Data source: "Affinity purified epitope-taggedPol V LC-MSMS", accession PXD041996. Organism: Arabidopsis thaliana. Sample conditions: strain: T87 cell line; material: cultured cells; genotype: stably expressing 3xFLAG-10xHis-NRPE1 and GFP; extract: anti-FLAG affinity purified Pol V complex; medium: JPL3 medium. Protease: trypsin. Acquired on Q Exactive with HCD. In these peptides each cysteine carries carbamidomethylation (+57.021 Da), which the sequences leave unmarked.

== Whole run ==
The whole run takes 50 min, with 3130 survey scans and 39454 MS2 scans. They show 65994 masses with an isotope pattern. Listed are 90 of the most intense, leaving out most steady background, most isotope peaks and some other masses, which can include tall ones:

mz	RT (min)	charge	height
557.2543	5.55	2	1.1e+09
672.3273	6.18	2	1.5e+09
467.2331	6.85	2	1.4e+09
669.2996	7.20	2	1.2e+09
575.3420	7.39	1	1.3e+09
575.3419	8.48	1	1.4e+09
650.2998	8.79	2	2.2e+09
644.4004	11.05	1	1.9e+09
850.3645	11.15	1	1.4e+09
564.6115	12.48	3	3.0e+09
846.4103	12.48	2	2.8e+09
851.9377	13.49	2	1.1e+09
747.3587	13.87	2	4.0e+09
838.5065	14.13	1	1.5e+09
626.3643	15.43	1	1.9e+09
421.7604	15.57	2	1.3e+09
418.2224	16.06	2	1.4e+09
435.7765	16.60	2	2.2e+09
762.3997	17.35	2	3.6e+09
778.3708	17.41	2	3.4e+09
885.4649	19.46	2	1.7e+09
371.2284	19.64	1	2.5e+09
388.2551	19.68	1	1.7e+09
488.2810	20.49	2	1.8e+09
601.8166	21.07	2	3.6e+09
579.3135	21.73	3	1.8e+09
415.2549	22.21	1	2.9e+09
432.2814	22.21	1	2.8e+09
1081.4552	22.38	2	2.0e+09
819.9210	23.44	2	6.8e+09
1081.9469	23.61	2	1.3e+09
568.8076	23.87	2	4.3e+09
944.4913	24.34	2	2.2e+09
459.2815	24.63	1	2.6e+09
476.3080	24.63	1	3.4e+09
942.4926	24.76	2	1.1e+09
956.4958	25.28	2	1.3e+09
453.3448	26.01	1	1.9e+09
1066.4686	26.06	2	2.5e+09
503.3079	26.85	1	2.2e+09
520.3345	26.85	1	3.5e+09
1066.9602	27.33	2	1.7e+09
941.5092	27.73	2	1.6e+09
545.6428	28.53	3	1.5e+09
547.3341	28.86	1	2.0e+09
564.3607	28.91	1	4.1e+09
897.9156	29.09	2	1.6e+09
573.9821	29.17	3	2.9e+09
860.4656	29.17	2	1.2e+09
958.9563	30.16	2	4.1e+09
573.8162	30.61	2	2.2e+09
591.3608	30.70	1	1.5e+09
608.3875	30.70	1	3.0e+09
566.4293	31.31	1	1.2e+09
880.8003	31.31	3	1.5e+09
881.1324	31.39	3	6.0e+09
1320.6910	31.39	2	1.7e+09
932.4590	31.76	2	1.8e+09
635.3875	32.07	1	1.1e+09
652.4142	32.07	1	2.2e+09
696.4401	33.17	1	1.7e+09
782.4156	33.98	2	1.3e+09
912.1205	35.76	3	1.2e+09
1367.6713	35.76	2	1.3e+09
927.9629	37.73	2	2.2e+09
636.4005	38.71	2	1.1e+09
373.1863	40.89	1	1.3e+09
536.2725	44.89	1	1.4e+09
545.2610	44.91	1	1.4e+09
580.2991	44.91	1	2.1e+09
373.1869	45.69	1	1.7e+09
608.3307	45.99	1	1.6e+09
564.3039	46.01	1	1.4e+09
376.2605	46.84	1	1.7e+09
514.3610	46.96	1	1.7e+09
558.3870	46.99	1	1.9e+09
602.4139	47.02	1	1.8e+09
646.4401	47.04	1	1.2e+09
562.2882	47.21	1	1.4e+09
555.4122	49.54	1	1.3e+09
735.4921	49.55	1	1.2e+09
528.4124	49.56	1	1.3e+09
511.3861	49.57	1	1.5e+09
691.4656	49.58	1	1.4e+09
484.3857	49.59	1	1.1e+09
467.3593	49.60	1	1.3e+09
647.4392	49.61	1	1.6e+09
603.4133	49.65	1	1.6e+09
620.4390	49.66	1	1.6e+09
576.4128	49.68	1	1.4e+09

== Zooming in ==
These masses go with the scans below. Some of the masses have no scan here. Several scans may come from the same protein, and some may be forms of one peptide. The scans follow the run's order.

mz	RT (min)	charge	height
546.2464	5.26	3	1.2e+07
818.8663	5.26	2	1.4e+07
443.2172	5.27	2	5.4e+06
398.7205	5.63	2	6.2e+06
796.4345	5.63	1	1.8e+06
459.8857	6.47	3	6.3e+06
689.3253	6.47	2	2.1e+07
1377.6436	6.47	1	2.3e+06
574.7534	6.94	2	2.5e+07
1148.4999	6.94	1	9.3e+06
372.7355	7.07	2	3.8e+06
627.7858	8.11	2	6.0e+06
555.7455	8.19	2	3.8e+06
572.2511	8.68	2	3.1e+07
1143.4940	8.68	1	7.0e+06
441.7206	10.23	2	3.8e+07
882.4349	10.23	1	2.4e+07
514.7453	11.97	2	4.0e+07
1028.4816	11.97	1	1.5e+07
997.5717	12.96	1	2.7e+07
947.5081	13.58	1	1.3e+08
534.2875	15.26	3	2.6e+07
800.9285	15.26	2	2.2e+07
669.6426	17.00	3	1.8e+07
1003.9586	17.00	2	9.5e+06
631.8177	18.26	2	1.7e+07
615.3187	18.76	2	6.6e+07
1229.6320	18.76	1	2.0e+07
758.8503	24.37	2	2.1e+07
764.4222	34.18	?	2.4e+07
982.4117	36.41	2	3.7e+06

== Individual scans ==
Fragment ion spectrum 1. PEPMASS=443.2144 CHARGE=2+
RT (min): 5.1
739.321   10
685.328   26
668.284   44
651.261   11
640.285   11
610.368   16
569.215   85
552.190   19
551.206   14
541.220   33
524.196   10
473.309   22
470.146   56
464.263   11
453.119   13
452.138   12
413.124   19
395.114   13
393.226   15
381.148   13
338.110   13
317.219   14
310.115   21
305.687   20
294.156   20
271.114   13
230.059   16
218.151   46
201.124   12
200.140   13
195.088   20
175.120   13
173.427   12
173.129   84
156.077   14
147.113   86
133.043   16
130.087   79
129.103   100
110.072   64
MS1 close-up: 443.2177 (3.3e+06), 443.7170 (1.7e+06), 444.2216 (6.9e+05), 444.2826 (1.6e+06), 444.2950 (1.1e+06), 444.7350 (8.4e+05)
Proposed sequence: CDHGVVAK 0.90
From: H/ACA ribonucleoprotein complex subunit 4 (CBF5, Q9LD90)
Ions assigned:
110.072  Imm-H
129.103  y1-H2O+
130.087  y1-NH3+
133.043  a1+
147.113  y1+
195.088  internal HG
200.140  y2-H2O+
201.124  y2-NH3+
218.151  y2+
294.156  internal HGV
305.687  y6++
310.115  internal DHG
317.219  y3+
393.226  internal HGVV
395.114  b3-H2O+
413.124  b3+
452.138  b4-H2O+
470.146  b4+
473.309  y5+
541.220  a5+
551.206  b5-H2O+
569.215  b5+
610.368  y6+
640.285  a6+
668.284  b6+
739.321  b7+

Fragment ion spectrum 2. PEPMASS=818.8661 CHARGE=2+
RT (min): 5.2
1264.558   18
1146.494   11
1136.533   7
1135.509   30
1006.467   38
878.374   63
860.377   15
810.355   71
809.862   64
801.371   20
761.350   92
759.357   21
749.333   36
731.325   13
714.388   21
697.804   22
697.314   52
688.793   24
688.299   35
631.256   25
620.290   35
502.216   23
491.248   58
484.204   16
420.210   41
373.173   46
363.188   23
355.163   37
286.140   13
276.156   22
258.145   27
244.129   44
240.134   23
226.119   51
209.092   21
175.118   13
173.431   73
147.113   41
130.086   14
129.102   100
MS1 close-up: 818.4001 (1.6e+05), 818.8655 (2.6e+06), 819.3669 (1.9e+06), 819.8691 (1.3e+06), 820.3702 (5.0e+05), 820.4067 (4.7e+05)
Proposed sequence: DKEEEKEEEAGSEK 0.99
From: H/ACA ribonucleoprotein complex subunit 4 (CBF5, Q9LD90)
Ions assigned:
129.102  y1-H2O+
130.086  y1-NH3+
147.113  y1+
226.119  b2-H2O+
244.129  b2+
258.145  y2-H2O+
276.156  y2+
355.163  b3-H2O+
363.188  y3+
373.173  b3+
420.210  y4+
484.204  b4-H2O+
491.248  y5+
502.216  b4+
620.290  y6+
631.256  b5+
688.299  y12-H2O++
688.793  y12-NH3++
731.325  y7-H2O+
749.333  y7+
759.357  b6+
761.350  y13++
809.862  precursor-H2O++
810.355  precursor-NH3++
878.374  y8+
1006.467  y9+
1135.509  y10+
1146.494  b9+
1264.558  y11+

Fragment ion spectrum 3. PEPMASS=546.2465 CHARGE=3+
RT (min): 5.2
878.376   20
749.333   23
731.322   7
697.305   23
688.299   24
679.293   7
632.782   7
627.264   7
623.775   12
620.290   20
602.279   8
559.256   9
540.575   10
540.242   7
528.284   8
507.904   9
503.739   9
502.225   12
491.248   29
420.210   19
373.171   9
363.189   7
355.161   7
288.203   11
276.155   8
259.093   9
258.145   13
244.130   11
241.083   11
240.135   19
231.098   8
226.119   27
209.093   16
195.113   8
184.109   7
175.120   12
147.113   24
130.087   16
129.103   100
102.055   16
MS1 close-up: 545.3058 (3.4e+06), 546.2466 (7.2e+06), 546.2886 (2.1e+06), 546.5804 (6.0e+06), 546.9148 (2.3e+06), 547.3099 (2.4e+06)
The same neutral mass as scan 2, at another charge and at about the same time. Recurring here: that scan's y1+, y2+, y3+, y4+, y5+, y6+, y7+ and y8+.
Proposed sequence: DKEEEKEEEAGSEK 0.99
From: H/ACA ribonucleoprotein complex subunit 4 (CBF5, Q9LD90)
Ions assigned:
102.055  Imm-E
129.103  y1-H2O+
130.087  y1-NH3+
147.113  y1+
226.119  b2-H2O+
231.098  internal EE-CO
241.083  internal EE-H2O
244.130  b2+
258.145  y2-H2O+
259.093  internal EE
276.155  y2+
355.161  b3-H2O+
363.189  y3+
373.171  b3+
420.210  y4+
491.248  y5+
503.739  y9++
507.904  y13+++
540.242  precursor-H2O+++
540.575  precursor-NH3+++
559.256  y10-H2O++
602.279  y6-H2O+
620.290  y6+
623.775  y11-H2O++
632.782  y11++
688.299  y12-H2O++
697.305  y12++
731.322  y7-H2O+
749.333  y7+
878.376  y8+

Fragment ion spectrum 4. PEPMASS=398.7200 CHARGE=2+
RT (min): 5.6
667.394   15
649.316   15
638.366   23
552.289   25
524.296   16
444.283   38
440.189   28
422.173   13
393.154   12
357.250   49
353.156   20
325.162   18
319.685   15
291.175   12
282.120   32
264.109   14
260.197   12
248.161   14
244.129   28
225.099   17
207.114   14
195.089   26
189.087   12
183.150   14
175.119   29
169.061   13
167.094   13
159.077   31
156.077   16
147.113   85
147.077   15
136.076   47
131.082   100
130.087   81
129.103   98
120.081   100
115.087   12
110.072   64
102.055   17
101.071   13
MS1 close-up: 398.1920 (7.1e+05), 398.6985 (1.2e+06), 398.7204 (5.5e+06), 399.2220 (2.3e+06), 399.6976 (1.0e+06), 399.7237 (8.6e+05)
Proposed sequence: SAGHSPLK 0.99
From: H/ACA ribonucleoprotein complex subunit 4 (CBF5, Q9LD90)
Ions assigned:
110.072  Imm-H
129.103  y1-H2O+
130.087  y1-NH3+
131.082  a2+
147.113  y1+
159.077  b2+
167.094  internal GH-CO
195.089  internal GH
225.099  internal HS
260.197  y2+
264.109  internal GHS-H2O
282.120  internal GHS
291.175  y5++
319.685  y6++
325.162  a4+
353.156  b4+
357.250  y3+
440.189  b5+
444.283  y4+
638.366  y6+

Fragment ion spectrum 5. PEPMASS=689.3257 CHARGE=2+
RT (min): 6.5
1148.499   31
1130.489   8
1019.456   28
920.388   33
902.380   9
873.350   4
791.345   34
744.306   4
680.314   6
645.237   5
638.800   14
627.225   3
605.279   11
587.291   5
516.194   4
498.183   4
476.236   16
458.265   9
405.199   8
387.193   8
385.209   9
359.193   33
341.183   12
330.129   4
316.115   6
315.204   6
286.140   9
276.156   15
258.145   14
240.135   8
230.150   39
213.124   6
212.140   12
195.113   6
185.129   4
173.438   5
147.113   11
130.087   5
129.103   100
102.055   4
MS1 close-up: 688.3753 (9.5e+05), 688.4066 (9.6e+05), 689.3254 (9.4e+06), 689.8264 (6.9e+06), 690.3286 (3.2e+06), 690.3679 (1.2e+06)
Proposed sequence: TKEVEGEEAEEK 0.99
From: H/ACA ribonucleoprotein complex subunit 4 (CBF5, Q9LD90)
Ions assigned:
102.055  Imm-E
129.103  y1-H2O+
130.087  y1-NH3+
147.113  y1+
212.140  b2-H2O+
213.124  b2-NH3+
230.150  b2+
258.145  y2-H2O+
276.156  y2+
286.140  internal VEG
316.115  internal EGE
330.129  internal EEA
341.183  b3-H2O+
359.193  b3+
405.199  y3+
458.265  b4+
476.236  y4+
605.279  y5+
638.800  y11++
680.314  precursor-H2O++
791.345  y7+
902.380  y8-H2O+
920.388  y8+
1019.456  y9+
1130.489  y10-H2O+
1148.499  y10+

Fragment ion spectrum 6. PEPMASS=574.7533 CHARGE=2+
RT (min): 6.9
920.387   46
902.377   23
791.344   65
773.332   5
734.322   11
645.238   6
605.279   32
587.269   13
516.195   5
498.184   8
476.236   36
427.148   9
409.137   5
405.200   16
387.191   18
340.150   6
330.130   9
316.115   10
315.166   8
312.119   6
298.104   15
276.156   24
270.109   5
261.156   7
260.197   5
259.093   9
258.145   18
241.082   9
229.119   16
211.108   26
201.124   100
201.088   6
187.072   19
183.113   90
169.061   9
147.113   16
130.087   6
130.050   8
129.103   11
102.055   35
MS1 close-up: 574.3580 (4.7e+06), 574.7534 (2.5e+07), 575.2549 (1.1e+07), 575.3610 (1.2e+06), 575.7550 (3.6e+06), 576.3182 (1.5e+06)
Relative to scan 5, the neutral mass is about 229.14 Da lighter. Shared peaks include that scan's y1+, y2+, y3+, y4+, y5+, y7+ and y8+. Moved by the same mass: scan 5's b4+ to 229.119 (b2+ here).
Proposed sequence: EVEGEEAEEK 0.99
From: H/ACA ribonucleoprotein complex subunit 4 (CBF5, Q9LD90)
Ions assigned:
102.055  a1+
129.103  y1-H2O+
130.087  y1-NH3+
147.113  y1+
169.061  internal EG-H2O
187.072  internal EG
201.088  internal EA
201.124  a2+
211.108  b2-H2O+
229.119  b2+
241.082  internal EE-H2O
258.145  y2-H2O+
259.093  internal EE
276.156  y2+
298.104  internal EGE-H2O
312.119  internal EEA-H2O
316.115  internal EGE
330.130  internal EEA
340.150  b3-H2O+
387.191  y3-H2O+
405.200  y3+
476.236  y4+
587.269  y5-H2O+
605.279  y5+
734.322  y6+
773.332  y7-H2O+
791.344  y7+
902.377  y8-H2O+
920.387  y8+

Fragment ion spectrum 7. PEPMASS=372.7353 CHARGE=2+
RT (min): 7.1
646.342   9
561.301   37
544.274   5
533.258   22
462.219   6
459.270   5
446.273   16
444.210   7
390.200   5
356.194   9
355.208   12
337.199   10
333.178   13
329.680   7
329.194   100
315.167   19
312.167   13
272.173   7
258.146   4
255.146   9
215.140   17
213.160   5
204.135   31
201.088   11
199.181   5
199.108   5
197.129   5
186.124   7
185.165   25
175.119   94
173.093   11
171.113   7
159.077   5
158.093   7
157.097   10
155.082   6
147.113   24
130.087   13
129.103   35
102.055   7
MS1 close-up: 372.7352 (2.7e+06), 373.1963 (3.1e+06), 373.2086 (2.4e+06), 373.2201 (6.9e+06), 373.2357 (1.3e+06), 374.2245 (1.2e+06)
Proposed sequence: KVIAEGK 0.55; alternatively KLIADGK 0.05; alternatively something unlisted 0.40
Ions assigned for the first candidate:
102.055  Imm-E
129.103  y1-H2O+
130.087  y1-NH3+
147.113  y1+
186.124  y2-H2O+
204.135  y2+
315.167  y3-H2O+
333.178  y3+

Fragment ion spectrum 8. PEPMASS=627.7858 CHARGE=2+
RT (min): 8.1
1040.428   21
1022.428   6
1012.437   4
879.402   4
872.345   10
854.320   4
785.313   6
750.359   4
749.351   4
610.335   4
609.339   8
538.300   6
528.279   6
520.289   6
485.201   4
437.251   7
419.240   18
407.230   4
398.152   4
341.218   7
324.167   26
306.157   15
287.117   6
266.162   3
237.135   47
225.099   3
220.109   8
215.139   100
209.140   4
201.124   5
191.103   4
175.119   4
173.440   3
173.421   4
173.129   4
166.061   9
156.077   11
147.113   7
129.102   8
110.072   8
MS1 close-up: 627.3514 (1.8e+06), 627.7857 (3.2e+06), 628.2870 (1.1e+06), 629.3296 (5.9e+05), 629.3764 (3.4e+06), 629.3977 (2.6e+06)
Proposed sequence: KHDDSSDSPAPV 0.85; alternatively something unlisted 0.15
From: H/ACA ribonucleoprotein complex subunit 4 (CBF5, Q9LD90)
Ions assigned:
110.072  Imm-H
215.139  y2+
266.162  b2+
485.201  b9++
785.313  b7+
854.320  b8-H2O+
872.345  b8+
1012.437  a10+
1022.428  b10-H2O+
1040.428  b10+

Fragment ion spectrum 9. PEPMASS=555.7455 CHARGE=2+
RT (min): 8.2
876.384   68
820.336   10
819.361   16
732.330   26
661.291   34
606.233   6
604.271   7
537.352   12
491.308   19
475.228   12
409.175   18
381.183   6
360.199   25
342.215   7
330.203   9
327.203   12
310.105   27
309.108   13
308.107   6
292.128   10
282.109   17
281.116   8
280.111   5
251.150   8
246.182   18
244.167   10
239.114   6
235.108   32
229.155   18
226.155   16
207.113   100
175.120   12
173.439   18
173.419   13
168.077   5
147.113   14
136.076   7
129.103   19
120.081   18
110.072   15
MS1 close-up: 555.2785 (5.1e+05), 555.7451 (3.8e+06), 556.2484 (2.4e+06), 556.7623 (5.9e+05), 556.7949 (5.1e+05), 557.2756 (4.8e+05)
Proposed sequence: SFGSAGEDGQR 0.99
From: 4-hydroxy-tetrahydrodipicolinate reductase 1, chloroplastic (DAPB1, O80574)
Ions assigned:
120.081  Imm-F
175.120  y1+
207.113  a2+
235.108  b2+
292.128  b3+
360.199  y3+
475.228  y4+
604.271  y5+
661.291  y6+
732.330  y7+
819.361  y8+
876.384  y9+

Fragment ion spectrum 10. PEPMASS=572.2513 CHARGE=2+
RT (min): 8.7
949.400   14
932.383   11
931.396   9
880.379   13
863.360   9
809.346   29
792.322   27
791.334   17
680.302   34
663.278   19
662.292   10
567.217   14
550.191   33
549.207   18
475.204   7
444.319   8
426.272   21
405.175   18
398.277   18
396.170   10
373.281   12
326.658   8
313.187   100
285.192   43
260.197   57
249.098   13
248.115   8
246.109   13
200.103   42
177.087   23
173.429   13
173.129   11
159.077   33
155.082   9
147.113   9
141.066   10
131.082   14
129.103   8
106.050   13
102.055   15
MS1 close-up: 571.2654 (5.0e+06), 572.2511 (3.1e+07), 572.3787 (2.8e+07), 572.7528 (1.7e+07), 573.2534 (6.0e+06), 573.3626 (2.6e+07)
Proposed sequence: QHEGDLEASAS 0.99
From: Large ribosomal subunit protein P3y (RPP3B, Q9LVC9)
Ions assigned:
102.055  Imm-E
106.050  y1+
159.077  y2-H2O+
177.087  y2+
246.109  y3-H2O+
248.115  b2-H2O+
249.098  b2-NH3+
396.170  b7-H2O++
405.175  b7++
475.204  b9-H2O++
549.207  b5-H2O+
550.191  b5-NH3+
567.217  b5+
662.292  b6-H2O+
663.278  b6-NH3+
680.302  b6+
791.334  b7-H2O+
792.322  b7-NH3+
809.346  b7+
863.360  b8-NH3+
880.379  b8+
949.400  b9-H2O+

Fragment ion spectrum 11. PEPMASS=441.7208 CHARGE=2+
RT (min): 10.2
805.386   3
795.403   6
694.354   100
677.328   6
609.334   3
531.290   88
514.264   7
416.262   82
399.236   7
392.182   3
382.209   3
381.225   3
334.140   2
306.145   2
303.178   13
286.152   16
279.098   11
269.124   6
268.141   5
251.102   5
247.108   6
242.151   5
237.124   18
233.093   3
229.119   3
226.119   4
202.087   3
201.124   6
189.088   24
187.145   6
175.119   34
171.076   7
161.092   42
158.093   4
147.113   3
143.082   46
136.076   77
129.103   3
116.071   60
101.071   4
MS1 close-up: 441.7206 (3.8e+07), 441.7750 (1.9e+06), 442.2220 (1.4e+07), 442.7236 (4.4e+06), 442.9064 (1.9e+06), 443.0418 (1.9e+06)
Proposed sequence: STYDLQR 0.99
From: Large ribosomal subunit protein P3y (RPP3B, Q9LVC9)
Ions assigned:
101.071  Imm-Q
136.076  Imm-Y
158.093  y1-NH3+
161.092  a2+
171.076  b2-H2O+
175.119  y1+
189.088  b2+
201.124  internal DL-CO
229.119  internal DL
242.151  internal LQ
251.102  internal YD-CO
279.098  internal YD
286.152  y2-NH3+
303.178  y2+
334.140  b3-H2O+
392.182  internal YDL
399.236  y3-NH3+
416.262  y3+
514.264  y4-NH3+
531.290  y4+
677.328  y5-NH3+
694.354  y5+
795.403  y6+

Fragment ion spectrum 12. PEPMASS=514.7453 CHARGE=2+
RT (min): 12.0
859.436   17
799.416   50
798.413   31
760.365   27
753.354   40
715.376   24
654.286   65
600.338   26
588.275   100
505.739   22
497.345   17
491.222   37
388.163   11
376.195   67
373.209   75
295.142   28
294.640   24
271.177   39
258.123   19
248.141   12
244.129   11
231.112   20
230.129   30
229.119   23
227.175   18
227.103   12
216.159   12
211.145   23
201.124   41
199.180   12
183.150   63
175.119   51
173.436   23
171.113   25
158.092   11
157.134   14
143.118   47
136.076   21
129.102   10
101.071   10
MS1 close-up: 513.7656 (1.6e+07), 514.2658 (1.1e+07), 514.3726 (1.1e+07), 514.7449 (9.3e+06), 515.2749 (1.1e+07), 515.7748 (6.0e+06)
Proposed sequence: QFVYDNSR 0.99
From: H/ACA ribonucleoprotein complex subunit 4 (CBF5, Q9LD90)
Ions assigned:
101.071  a1+
136.076  Imm-Y
158.092  y1-NH3+
175.119  y1+
248.141  a2+
258.123  b2-H2O+
376.195  y3+
491.222  y4+
505.739  precursor-H2O++
654.286  y5+
753.354  y6+

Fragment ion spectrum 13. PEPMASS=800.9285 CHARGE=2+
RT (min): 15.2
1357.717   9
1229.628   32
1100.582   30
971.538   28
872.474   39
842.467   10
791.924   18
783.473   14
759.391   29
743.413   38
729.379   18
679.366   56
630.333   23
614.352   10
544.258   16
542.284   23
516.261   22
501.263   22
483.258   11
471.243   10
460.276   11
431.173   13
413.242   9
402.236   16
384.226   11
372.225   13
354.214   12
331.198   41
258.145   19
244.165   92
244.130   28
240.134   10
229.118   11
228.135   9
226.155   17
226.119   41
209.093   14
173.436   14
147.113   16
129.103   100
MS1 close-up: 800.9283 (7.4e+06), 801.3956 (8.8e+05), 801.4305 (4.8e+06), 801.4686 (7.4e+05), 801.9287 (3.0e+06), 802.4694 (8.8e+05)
Proposed sequence: DKKEEVIEEVASPK 0.99
From: H/ACA ribonucleoprotein complex subunit 4 (CBF5, Q9LD90)
Ions assigned:
129.103  y1-H2O+
147.113  y1+
226.119  b2-H2O+
226.155  y2-H2O+
229.118  internal EV
240.134  internal KE-H2O
244.130  b2+
244.165  y2+
258.145  internal KE
331.198  y3+
354.214  b3-H2O+
372.225  b3+
384.226  y4-H2O+
402.236  y4+
471.243  internal EEVI
483.258  b4-H2O+
501.263  b4+
542.284  y10-NH3++
679.366  y12++
729.379  b6+
743.413  y13++
759.391  y7+
791.924  precursor-H2O++
842.467  b7+
872.474  y8+
971.538  y9+
1100.582  y10+
1229.628  y11+
1357.717  y12+

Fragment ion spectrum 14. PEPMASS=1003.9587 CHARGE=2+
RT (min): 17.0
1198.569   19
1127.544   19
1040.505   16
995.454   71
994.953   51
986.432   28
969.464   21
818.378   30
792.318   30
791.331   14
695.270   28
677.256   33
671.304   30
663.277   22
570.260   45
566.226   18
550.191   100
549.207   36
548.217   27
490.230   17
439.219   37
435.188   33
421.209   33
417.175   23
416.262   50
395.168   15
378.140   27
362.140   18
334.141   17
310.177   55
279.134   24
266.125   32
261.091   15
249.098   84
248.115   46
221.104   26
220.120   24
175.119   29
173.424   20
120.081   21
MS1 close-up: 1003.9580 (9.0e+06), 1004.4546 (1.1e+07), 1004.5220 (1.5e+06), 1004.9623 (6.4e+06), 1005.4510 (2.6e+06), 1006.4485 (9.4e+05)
Proposed sequence: QHEGDLEASASSTYDLQR 0.90
From: Large ribosomal subunit protein P3y (RPP3B, Q9LVC9)
Ions assigned:
175.119  y1+
248.115  b2-H2O+
249.098  b2-NH3+
266.125  b2+
378.140  b3-NH3+
395.168  b3+
416.262  y3+
549.207  b5-H2O+
550.191  b5-NH3+
663.277  b6-NH3+
791.331  b7-H2O+
792.318  b7-NH3+
969.464  y8+
994.953  precursor-H2O++
995.454  precursor-NH3++
1040.505  y9+
1127.544  y10+
1198.569  y11+

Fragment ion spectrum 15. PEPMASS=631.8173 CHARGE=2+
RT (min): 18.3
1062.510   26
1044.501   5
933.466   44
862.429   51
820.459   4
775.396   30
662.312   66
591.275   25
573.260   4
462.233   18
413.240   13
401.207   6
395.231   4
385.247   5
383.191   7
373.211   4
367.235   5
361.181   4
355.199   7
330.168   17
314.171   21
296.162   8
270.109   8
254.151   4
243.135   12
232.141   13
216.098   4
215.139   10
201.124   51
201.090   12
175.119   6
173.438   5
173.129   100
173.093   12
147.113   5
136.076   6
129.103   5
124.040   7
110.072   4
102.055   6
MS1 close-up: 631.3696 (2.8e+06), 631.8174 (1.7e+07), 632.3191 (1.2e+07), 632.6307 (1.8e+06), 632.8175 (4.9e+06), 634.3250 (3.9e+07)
Proposed sequence: SLEASLAETEGR 0.99
From: Keratin, type I cytoskeletal 10 (KRT10, P13645, Homo sapiens) (or a close relative), a common contaminant
Ions assigned:
102.055  Imm-E
173.129  a2+
175.119  y1+
201.124  b2+
215.139  internal LE-CO
232.141  y2+
243.135  internal LE
296.162  internal LEA-H2O
314.171  internal LEA
330.168  b3+
361.181  y3+
373.211  a4+
383.191  b4-H2O+
401.207  b4+
462.233  y4+
573.260  y5-H2O+
591.275  y5+
662.312  y6+
775.396  y7+
862.429  y8+
933.466  y9+
1044.501  y10-H2O+
1062.510  y10+

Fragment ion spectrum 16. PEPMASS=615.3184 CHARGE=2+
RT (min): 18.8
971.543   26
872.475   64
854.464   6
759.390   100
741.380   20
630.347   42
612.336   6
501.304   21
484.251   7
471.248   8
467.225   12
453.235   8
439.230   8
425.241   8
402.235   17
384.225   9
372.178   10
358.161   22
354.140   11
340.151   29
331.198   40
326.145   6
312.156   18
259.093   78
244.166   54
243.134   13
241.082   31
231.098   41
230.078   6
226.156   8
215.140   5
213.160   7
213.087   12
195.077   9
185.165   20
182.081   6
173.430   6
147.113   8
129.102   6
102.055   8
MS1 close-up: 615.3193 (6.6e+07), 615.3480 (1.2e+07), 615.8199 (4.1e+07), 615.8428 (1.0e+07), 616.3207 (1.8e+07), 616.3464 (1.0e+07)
Compared with scan 13, this peptide measures about 371.22 Da lighter. The peaks in common include that scan's y1+, y2+, y3+, y4+, y7+, y8+ and y9+. Moved by the same mass: that scan's b6+ to 358.161 (b3+ here), b7+ to 471.248 (b4+ here).
Proposed sequence: EEVIEEVASPK 0.99
From: H/ACA ribonucleoprotein complex subunit 4 (CBF5, Q9LD90)
Ions assigned:
102.055  a1+
129.102  y1-H2O+
147.113  y1+
185.165  internal VI-CO
213.160  internal VI
215.140  internal IE-CO
226.156  y2-H2O+
231.098  a2+
241.082  b2-H2O+
243.134  internal IE
244.166  y2+
259.093  b2+
331.198  y3+
340.151  b3-H2O+
358.161  b3+
372.178  internal IEE
384.225  y4-H2O+
402.235  y4+
453.235  b4-H2O+
471.248  b4+
501.304  y5+
612.336  y6-H2O+
630.347  y6+
741.380  y7-H2O+
759.390  y7+
854.464  y8-H2O+
872.475  y8+
971.543  y9+

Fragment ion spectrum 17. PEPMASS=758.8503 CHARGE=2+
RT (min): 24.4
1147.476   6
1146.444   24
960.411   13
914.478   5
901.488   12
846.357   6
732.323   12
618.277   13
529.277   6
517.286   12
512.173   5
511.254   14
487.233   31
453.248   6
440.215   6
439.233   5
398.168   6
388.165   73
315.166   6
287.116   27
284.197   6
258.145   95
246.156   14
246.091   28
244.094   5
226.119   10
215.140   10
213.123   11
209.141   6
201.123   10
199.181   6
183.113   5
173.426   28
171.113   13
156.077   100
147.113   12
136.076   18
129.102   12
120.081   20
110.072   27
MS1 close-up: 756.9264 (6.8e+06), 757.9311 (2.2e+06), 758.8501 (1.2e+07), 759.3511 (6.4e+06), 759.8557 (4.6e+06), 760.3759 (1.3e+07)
Proposed sequence: SGILGENNNMVTMH 0.98
From: H/ACA ribonucleoprotein complex subunit 4 (CBF5, Q9LD90)
Ions assigned:
110.072  Imm-H
156.077  y1+
171.113  internal GI
183.113  internal VT-H2O
201.123  internal VT
244.094  internal EN
246.091  internal NM
258.145  b3+
284.197  internal GIL
287.116  y2+
388.165  y3+
487.233  y4+
618.277  y5+
732.323  y6+
846.357  y7+
960.411  y8+
1146.444  y10+

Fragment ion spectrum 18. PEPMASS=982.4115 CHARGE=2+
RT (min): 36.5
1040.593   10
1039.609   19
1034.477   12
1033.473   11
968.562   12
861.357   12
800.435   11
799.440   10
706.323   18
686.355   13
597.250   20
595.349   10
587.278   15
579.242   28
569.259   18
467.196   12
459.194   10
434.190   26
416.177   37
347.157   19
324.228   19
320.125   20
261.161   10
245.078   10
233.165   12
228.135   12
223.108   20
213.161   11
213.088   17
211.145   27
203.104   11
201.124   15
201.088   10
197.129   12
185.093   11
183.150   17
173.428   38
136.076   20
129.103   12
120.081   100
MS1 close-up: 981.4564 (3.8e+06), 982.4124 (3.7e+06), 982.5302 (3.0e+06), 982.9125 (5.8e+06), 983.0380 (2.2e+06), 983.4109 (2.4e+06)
Proposed sequence: KEESEEEEGDFGFDLFG 0.60; alternatively something unlisted 0.40
From: Large ribosomal subunit protein P3y (RPP3B, Q9LVC9) (or a close relative), if the peptide is right
Ions assigned:
120.081  Imm-F
223.108  y2+
861.357  b7+

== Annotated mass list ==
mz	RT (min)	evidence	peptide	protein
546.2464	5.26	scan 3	DKEEEKEEEAGSEK	CBF5
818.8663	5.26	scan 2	DKEEEKEEEAGSEK	CBF5
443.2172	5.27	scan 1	CDHGVVAK	CBF5
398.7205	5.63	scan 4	SAGHSPLK	CBF5
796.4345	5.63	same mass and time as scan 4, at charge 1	SAGHSPLK	CBF5
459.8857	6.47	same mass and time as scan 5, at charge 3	TKEVEGEEAEEK	CBF5
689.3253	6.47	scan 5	TKEVEGEEAEEK	CBF5
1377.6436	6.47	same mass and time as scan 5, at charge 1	TKEVEGEEAEEK	CBF5
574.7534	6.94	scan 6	EVEGEEAEEK	CBF5
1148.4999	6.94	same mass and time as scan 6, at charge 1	EVEGEEAEEK	CBF5
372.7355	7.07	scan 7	KVIAEGK (uncertain)	-
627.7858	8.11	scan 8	KHDDSSDSPAPV	CBF5
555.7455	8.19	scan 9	SFGSAGEDGQR	DAPB1
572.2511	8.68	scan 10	QHEGDLEASAS	RPP3B
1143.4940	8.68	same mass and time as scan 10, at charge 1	QHEGDLEASAS	RPP3B
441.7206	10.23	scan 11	STYDLQR	RPP3B
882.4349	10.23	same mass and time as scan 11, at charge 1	STYDLQR	RPP3B
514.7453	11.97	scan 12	QFVYDNSR	CBF5
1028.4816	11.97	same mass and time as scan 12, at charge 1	QFVYDNSR	CBF5
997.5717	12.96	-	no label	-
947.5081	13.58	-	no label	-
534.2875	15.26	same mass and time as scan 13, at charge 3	DKKEEVIEEVASPK	CBF5
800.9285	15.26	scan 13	DKKEEVIEEVASPK	CBF5
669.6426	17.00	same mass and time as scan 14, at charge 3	QHEGDLEASASSTYDLQR	RPP3B
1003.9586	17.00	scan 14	QHEGDLEASASSTYDLQR	RPP3B
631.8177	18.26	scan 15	SLEASLAETEGR	KRT10 of Homo sapiens (or a close relative), a contaminant
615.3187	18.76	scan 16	EEVIEEVASPK	CBF5
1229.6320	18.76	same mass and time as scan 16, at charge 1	EEVIEEVASPK	CBF5
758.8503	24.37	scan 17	SGILGENNNMVTMH	CBF5
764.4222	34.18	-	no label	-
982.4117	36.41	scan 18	KEESEEEEGDFGFDLFG (uncertain)	RPP3B (or a close relative), if the peptide is right

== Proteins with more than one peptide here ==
- Scans 1, 2, 3, 4, 5, 6, 8, 12, 13, 16 and 17: 10 peptides of H/ACA ribonucleoprotein complex subunit 4 (CBF5, Q9LD90). These scans cover residues 64-71, 242-255, 261-268, 349-356, 443-454, 461-472, 483-496 and 504-517 of its 565 residues.
- Scans 10, 11 and 14: 3 peptides of Large ribosomal subunit protein P3y (RPP3B, Q9LVC9). These scans cover residues 19-36 of its 120 residues. Scan 18 may belong here too.